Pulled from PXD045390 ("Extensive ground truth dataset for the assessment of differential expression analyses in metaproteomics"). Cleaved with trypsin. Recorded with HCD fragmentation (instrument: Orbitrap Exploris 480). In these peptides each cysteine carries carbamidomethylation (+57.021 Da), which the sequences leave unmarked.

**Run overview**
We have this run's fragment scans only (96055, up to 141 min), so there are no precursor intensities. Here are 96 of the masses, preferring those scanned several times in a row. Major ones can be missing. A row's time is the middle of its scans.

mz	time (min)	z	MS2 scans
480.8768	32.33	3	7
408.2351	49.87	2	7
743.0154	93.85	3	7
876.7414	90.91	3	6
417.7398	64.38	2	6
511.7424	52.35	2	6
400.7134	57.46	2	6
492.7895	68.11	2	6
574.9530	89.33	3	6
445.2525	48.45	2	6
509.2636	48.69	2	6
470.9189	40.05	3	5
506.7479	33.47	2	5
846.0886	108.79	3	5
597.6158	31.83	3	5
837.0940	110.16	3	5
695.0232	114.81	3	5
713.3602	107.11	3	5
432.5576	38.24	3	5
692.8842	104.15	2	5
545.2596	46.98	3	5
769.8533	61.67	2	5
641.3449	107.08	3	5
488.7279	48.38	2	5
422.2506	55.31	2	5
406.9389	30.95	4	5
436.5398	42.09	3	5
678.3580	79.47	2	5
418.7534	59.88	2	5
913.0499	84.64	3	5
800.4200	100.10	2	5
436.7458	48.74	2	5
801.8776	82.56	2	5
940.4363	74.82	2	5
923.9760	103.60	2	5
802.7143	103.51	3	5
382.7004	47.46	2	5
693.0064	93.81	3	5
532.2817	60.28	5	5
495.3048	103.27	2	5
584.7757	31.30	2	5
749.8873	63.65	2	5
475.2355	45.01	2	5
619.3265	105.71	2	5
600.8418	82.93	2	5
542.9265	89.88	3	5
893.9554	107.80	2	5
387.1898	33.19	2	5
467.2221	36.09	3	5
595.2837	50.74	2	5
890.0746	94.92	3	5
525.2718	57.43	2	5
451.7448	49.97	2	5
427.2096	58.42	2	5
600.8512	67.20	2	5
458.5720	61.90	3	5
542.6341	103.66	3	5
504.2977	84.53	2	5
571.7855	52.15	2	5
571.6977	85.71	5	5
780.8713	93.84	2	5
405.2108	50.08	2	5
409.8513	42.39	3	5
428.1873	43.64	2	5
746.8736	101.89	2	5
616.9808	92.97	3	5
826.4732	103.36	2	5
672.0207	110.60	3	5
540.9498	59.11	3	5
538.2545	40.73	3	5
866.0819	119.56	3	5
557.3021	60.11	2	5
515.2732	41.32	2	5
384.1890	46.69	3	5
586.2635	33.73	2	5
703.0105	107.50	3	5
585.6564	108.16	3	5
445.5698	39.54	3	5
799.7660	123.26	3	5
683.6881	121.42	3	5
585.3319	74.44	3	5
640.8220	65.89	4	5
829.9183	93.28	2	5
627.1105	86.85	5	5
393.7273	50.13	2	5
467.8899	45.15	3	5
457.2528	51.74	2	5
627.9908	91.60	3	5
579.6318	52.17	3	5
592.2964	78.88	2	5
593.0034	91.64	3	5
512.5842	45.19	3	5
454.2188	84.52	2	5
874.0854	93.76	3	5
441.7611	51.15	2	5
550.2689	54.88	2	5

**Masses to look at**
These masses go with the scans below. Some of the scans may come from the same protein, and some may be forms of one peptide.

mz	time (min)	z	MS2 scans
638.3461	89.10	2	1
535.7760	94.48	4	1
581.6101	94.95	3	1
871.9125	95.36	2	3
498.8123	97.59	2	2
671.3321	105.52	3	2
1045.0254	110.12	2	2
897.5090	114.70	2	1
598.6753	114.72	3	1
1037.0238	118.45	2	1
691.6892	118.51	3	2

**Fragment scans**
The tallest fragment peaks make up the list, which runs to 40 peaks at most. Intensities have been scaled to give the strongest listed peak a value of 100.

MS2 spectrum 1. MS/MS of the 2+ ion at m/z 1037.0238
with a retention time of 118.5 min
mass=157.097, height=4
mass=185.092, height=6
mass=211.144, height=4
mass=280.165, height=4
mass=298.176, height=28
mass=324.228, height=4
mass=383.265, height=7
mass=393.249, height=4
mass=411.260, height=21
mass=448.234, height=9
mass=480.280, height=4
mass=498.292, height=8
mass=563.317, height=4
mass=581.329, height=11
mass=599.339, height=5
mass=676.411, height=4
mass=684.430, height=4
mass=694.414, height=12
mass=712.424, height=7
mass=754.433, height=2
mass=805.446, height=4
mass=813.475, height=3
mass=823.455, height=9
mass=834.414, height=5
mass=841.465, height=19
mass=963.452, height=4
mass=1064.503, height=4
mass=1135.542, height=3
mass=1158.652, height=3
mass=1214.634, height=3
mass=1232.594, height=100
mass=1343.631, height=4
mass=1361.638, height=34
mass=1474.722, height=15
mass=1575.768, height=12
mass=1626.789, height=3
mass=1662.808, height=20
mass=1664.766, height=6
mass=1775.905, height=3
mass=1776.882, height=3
Potential peptides: {"SPLLSTLEPATESAIDAAMR": 0.90}
Identified fragments: 157.097 is a2; 185.092 is b2; 211.144 is internal PL; 280.165 is b3-H2O; 298.176 is b3; 324.228 is internal PLL; 383.265 is a4; 393.249 is b4-H2O; 411.260 is b4; 448.234 is y4; 480.280 is b5-H2O; 498.292 is b5; 581.329 is b6-H2O; 599.339 is b6; 684.430 is a7; 694.414 is b7-H2O; 712.424 is b7; 813.475 is a8; 823.455 is b8-H2O; 834.414 is y8; 841.465 is b8; 963.452 is y9; 1064.503 is y10; 1135.542 is y11; 1232.594 is y12; 1343.631 is y13-H2O; 1361.638 is y13; 1474.722 is y14; 1575.768 is y15; 1662.808 is y16

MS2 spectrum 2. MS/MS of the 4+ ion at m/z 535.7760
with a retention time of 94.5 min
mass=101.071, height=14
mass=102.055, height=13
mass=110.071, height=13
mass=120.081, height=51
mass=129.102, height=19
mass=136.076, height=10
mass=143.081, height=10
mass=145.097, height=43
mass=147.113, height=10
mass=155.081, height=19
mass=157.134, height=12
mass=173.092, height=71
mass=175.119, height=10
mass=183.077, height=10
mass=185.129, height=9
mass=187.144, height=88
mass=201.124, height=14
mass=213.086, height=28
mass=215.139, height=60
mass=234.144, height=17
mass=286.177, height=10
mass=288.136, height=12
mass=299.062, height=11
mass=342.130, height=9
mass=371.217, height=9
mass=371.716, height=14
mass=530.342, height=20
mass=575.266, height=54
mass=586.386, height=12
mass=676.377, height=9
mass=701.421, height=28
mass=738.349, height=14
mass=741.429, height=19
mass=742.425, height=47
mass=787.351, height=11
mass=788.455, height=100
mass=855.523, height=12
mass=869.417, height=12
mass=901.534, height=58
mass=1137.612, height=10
Potential peptides: {"EASNGPDFIHQAETILNRK": 0.60}
Identified fragments: 101.071 is Imm-Q; 102.055 is a1; 110.071 is Imm-H; 120.081 is Imm-F; 129.102 is y1-H2O; 147.113 is y1; 173.092 is a2; 183.077 is b2-H2O; 530.342 is y4

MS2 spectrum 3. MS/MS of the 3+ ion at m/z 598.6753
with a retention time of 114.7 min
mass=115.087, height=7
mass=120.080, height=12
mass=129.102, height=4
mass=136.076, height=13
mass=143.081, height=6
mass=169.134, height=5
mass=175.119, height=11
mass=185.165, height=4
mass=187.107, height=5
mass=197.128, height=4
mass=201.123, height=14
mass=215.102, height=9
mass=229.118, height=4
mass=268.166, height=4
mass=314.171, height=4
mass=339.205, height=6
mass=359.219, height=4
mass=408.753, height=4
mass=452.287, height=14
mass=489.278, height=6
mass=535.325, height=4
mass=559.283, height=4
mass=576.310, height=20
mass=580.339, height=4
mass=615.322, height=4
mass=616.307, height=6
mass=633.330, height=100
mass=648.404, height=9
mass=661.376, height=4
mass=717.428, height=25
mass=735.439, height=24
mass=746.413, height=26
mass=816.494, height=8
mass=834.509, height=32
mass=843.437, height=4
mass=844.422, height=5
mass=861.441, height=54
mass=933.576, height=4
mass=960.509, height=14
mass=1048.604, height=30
Potential peptides: {"LPGIAPVSVVDIGSNSIR": 0.98}
Identified fragments: 169.134 is internal PV-CO; 175.119 is y1; 187.107 is internal VS; 197.128 is internal PV; 201.123 is internal SI; 215.102 is internal VD; 229.118 is internal DI; 268.166 is b3; 314.171 is internal VVD; 339.205 is internal PGIA; 452.287 is b5; 489.278 is y4; 535.325 is internal PGIAPV; 559.283 is y5-NH3; 576.310 is y5; 615.322 is y6-H2O; 616.307 is y6-NH3; 633.330 is y6; 648.404 is b7; 717.428 is b8-H2O; 735.439 is b8; 746.413 is y7; 816.494 is b9-H2O; 834.509 is b9; 843.437 is y8-H2O; 844.422 is y8-NH3; 861.441 is y8; 933.576 is b10; 960.509 is y9; 1048.604 is b11

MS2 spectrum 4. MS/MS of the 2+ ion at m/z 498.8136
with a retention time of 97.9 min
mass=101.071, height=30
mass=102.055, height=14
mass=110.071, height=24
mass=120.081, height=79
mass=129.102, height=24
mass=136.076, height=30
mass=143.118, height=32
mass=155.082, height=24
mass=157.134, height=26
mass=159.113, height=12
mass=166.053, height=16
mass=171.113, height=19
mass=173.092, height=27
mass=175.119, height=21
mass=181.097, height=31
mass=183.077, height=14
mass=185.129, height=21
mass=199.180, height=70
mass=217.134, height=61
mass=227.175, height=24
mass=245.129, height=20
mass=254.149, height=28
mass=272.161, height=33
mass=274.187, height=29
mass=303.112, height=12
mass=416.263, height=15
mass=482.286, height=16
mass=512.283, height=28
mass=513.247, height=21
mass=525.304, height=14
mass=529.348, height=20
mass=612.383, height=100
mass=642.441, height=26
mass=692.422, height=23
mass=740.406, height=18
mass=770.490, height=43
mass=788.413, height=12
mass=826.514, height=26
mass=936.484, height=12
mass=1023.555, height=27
Potential peptides: {"GITLPLGGLR": 0.90}
Identified fragments: 143.118 is a2; 171.113 is b2; 175.119 is y1; 254.149 is b3-H2O; 272.161 is b3; 612.383 is y6; 826.514 is y8

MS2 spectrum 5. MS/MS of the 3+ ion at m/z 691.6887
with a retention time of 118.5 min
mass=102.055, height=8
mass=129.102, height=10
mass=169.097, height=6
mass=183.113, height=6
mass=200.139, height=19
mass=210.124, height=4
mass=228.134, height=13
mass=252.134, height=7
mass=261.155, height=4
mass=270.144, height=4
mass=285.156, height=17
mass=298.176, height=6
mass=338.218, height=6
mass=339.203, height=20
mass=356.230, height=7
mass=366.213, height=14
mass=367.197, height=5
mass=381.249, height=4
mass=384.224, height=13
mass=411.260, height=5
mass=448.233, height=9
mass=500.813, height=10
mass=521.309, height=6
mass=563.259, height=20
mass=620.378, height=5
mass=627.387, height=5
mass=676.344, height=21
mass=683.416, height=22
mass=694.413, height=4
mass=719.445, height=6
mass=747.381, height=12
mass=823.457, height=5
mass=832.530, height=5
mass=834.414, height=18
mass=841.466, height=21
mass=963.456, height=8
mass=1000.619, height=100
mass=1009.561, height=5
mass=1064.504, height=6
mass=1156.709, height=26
Same neutral mass as scan 1, in a different charge state and at about the same time. Shared peaks include that scan's b3, b4, b8, y4, y8, y9 and y10.
Potential peptides: {"SPLLSTLEPATESAIDAAMR": 0.99}
Identified fragments: 102.055 is Imm-E; 252.134 is internal PAT-H2O; 270.144 is internal PAT; 298.176 is b3; 411.260 is b4; 448.233 is y4; 563.259 is y5; 676.344 is y6; 694.413 is b7-H2O; 747.381 is y7; 823.457 is b8-H2O; 834.414 is y8; 841.466 is b8; 963.456 is y9; 1009.561 is b10; 1064.504 is y10
Apparently also in the isolation window: QVGVPAIVVFLNK [z=2] - 228.134 is b2; 261.155 is y2; 285.156 is b3; 384.224 is b4; 521.309 is y4; 620.378 is y5; 719.445 is y6; 832.530 is y7; 1000.619 is y9; 1156.709 is y11

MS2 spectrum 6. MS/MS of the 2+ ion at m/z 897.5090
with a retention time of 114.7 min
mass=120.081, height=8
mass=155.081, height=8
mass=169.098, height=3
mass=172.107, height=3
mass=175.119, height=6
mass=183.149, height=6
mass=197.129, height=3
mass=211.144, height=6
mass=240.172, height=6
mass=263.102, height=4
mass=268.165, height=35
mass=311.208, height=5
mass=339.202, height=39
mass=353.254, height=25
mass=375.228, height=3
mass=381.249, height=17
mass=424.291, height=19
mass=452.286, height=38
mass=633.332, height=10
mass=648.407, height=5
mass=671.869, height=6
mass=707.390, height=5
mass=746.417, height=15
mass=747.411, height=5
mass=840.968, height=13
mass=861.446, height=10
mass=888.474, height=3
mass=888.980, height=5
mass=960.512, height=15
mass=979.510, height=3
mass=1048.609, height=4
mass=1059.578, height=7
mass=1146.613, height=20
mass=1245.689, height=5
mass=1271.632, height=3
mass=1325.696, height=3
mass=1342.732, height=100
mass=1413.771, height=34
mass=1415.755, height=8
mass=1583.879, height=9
The same neutral mass as scan 3, in a different charge state and at about the same time. Recurring here: scan 3's b5, b7, b11, y1, y6, y7, y8 and y9.
Potential peptides: {"LPGIAPVSVVDIGSNSIR": 0.99}
Identified fragments: 155.081 is internal PG; 169.098 is internal AP; 175.119 is y1; 183.149 is a2; 197.129 is internal PV; 211.144 is b2; 240.172 is a3; 268.165 is b3; 339.202 is internal PGIA; 353.254 is a4; 381.249 is b4; 424.291 is a5; 452.286 is b5; 633.332 is y6; 648.407 is b7; 671.869 is y13++; 707.390 is y14++; 746.417 is y7; 840.968 is y17++; 861.446 is y8; 960.512 is y9; 1048.609 is b11; 1059.578 is y10; 1146.613 is y11; 1245.689 is y12; 1325.696 is y13-NH3; 1342.732 is y13; 1413.771 is y14; 1583.879 is y16

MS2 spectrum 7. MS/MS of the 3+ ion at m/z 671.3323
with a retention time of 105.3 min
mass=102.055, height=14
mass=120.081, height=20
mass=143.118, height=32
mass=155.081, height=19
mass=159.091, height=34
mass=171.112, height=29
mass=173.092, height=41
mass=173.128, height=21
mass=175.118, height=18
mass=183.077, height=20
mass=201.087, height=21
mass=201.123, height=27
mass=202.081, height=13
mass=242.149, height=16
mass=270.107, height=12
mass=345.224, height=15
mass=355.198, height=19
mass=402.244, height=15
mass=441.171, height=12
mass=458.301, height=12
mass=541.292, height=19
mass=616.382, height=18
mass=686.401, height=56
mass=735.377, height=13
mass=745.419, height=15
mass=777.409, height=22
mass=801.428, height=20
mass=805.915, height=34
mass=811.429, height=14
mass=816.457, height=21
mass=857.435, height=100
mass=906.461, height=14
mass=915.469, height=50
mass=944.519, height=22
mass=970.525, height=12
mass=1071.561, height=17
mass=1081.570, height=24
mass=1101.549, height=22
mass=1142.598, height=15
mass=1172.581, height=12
Potential peptides: {"EASNGPDFIHQAETILNR": 0.99}
Identified fragments: 102.055 is a1; 120.081 is Imm-F; 173.092 is a2; 175.118 is y1; 183.077 is b2-H2O; 201.087 is b2; 270.107 is b3-H2O; 402.244 is y3; 441.171 is b5-H2O; 541.292 is y9++; 616.382 is y5; 745.419 is y6; 777.409 is y13++; 805.915 is y14++; 816.457 is y7; 906.461 is y16++; 944.519 is y8; 1081.570 is y9
Apparently also in the isolation window: GIAWNDPMIGIR [z=2] - 171.112 is b2; 242.149 is b3; 345.224 is y3; 686.401 is y6; 801.428 is y7; 915.469 is y8; 1101.549 is y9; 1172.581 is y10

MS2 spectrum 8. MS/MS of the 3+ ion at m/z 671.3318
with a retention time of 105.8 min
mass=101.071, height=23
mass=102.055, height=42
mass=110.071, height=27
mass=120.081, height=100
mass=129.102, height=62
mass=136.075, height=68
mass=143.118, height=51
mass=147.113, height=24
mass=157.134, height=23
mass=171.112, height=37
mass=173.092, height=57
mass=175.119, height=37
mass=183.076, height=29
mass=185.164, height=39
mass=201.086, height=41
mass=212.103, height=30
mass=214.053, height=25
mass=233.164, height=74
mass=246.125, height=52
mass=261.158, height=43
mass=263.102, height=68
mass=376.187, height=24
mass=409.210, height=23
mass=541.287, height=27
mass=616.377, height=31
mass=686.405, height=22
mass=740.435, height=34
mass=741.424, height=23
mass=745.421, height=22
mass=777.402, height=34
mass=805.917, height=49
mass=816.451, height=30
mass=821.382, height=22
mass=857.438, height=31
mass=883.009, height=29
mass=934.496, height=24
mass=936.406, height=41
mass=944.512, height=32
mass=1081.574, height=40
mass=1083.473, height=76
The same precursor as scan 7 and at about the same time. Recurring here: scan 7's y5, y6, y7, y8, y9, y9++, y13++ and y14++.
Potential peptides: {"EASNGPDFIHQAETILNR": 0.99}
Identified fragments: 101.071 is Imm-Q; 102.055 is a1; 110.071 is Imm-H; 120.081 is Imm-F; 173.092 is a2; 175.119 is y1; 183.076 is b2-H2O; 201.086 is b2; 376.187 is internal DFI; 541.287 is y9++; 616.377 is y5; 745.421 is y6; 777.402 is y13++; 805.917 is y14++; 816.451 is y7; 944.512 is y8; 1081.574 is y9

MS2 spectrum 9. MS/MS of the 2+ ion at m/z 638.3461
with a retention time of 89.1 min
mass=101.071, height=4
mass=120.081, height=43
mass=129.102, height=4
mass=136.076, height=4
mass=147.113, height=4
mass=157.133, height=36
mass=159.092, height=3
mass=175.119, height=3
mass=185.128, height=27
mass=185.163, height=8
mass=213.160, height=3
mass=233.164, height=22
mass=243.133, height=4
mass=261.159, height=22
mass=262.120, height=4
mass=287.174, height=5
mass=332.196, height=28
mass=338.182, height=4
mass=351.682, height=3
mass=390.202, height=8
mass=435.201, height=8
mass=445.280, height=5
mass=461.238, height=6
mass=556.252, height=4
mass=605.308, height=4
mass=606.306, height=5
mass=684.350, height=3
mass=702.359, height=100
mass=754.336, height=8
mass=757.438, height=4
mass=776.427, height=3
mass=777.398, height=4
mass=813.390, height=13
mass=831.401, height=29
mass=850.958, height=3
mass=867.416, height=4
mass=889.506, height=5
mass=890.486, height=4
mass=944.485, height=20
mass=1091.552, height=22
Potential peptides: {"AIFLEPGLCGAK": 0.90}
Identified fragments: 120.081 is Imm-F; 129.102 is y1-H2O; 147.113 is y1; 157.133 is a2; 185.128 is b2; 233.164 is internal IF-CO; 243.133 is internal LE; 261.159 is internal IF; 332.196 is b3; 351.682 is y7++; 390.202 is internal FLE; 435.201 is y4; 445.280 is b4; 556.252 is internal PGLCGA; 605.308 is y6; 702.359 is y7; 813.390 is y8-H2O; 831.401 is y8; 944.485 is y9; 1091.552 is y10

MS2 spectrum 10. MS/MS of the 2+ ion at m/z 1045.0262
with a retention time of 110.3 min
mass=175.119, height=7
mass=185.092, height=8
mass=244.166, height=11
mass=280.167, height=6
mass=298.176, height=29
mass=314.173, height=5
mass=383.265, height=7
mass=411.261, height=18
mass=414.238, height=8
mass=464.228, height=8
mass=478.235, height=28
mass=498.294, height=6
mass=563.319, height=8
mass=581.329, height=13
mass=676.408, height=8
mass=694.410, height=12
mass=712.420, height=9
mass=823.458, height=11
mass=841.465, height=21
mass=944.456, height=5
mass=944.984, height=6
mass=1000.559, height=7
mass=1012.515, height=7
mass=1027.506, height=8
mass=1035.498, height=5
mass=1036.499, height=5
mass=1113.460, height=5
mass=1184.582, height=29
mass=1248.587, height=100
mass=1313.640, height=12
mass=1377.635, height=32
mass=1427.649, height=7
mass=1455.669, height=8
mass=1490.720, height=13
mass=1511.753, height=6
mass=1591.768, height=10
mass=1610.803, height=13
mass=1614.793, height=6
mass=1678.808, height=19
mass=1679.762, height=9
Against scan 5, the neutral mass is about 15.99 Da heavier. Shared peaks include scan 5's b3, b4 and b8. Shifted by that mass: scan 5's y4 to 464.228.
Potential peptides: {"SPLLSTLEPATESAIDAAM(ox)R": 0.90}
Identified fragments: 175.119 is y1; 185.092 is b2; 280.167 is b3-H2O; 298.176 is b3; 383.265 is a4; 411.261 is b4; 464.228 is y4; 498.294 is b5; 581.329 is b6-H2O; 694.410 is b7-H2O; 712.420 is b7; 823.458 is b8-H2O; 841.465 is b8; 1248.587 is y12; 1313.640 is y13-CH4SO; 1377.635 is y13; 1490.720 is y14; 1591.768 is y15; 1614.793 is y16-CH4SO; 1678.808 is y16

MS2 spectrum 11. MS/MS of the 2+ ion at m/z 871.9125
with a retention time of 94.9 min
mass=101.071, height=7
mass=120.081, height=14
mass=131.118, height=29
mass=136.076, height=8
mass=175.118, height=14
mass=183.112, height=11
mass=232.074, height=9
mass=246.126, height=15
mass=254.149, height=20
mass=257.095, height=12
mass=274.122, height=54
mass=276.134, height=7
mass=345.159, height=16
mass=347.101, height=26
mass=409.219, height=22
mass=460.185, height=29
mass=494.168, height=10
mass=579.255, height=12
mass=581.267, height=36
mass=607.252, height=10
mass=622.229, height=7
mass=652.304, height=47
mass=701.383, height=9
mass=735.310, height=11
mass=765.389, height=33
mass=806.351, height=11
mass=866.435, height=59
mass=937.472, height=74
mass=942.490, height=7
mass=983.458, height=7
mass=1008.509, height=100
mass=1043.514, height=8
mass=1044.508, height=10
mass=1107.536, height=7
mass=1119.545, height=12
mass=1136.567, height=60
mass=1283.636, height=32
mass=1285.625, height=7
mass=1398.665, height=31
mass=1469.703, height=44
Potential peptides: {"LCADFQAATLAGDYAR": 0.99}
Identified fragments: 101.071 is Imm-Q; 120.081 is Imm-F; 136.076 is Imm-Y; 175.118 is y1; 232.074 is internal CA; 246.126 is a2; 274.122 is b2; 276.134 is internal FQ; 345.159 is b3; 347.101 is internal CAD; 409.219 is y3; 460.185 is b4; 494.168 is internal CADF; 579.255 is a5; 581.267 is y5; 607.252 is b5; 652.304 is y6; 735.310 is b6; 765.389 is y7; 806.351 is b7; 866.435 is y8; 937.472 is y9; 1008.509 is y10; 1119.545 is y11-NH3; 1136.567 is y11; 1283.636 is y12; 1398.665 is y13; 1469.703 is y14

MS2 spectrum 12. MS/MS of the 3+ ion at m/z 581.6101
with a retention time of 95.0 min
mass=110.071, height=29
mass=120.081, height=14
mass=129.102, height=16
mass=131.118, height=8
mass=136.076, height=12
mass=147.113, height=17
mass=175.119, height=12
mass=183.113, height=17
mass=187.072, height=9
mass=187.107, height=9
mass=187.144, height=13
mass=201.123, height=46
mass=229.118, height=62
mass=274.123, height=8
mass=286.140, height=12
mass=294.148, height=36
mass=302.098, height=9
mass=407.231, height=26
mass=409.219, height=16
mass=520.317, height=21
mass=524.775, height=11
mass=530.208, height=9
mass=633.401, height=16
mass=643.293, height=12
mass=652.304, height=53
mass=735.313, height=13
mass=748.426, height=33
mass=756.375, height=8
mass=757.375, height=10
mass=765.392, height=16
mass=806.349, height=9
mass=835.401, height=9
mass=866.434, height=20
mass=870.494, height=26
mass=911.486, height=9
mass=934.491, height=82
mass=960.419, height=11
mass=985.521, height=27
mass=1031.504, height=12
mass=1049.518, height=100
The same neutral mass as scan 11, at another charge and at about the same time. Recurring here: scan 11's b2, b6, b7, y1, y3, y6, y7 and y8.
Potential peptides: {"LCADFQAATLAGDYAR": 0.99}
Identified fragments: 120.081 is Imm-F; 136.076 is Imm-Y; 175.119 is y1; 274.123 is b2; 409.219 is y3; 652.304 is y6; 735.313 is b6; 765.392 is y7; 806.349 is b7; 866.434 is y8; 960.419 is b9-H2O
Apparently also in the isolation window: IDGEDLLIM(ox)K [z=2] - 147.113 is y1; 229.118 is b2; 286.140 is b3; 294.148 is y2; 407.231 is y3; 520.317 is y4; 530.208 is b5; 633.401 is y5; 643.293 is b6; 748.426 is y6; 756.375 is b7; 934.491 is y8; 1049.518 is y9

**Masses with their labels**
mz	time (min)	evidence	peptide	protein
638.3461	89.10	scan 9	AIFLEPGLCGAK	mosA
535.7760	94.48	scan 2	EASNGPDFIHQAETILNRK (uncertain)	ppx, if the peptide is right
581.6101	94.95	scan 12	LCADFQAATLAGDYAR	mosA
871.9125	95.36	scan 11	LCADFQAATLAGDYAR	mosA
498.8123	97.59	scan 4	GITLPLGGLR	ppx
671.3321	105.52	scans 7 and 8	EASNGPDFIHQAETILNR	ppx
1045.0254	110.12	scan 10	SPLLSTLEPATESAIDAAM(ox)R	mosA
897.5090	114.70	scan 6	LPGIAPVSVVDIGSNSIR	ppx
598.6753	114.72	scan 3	LPGIAPVSVVDIGSNSIR	ppx
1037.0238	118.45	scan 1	SPLLSTLEPATESAIDAAMR	mosA
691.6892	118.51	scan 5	SPLLSTLEPATESAIDAAMR	mosA

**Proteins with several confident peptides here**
- Scans 1, 5, 9, 10, 11 and 12: 3 peptides of 4-hydroxy-tetrahydrodipicolinate synthase (mosA, Q1MJ63, Rhizobium johnstonii). These scans cover residues 214-229, 243-254 and 269-288 of its 294 residues.
- Scans 3, 4, 6, 7 and 8: 3 peptides of exopolyphosphatase (ppx, Q1MIW5, Rhizobium johnstonii). These scans cover residues 10-27, 97-114 and 164-173 of its 506 residues. Scan 2 may belong here too.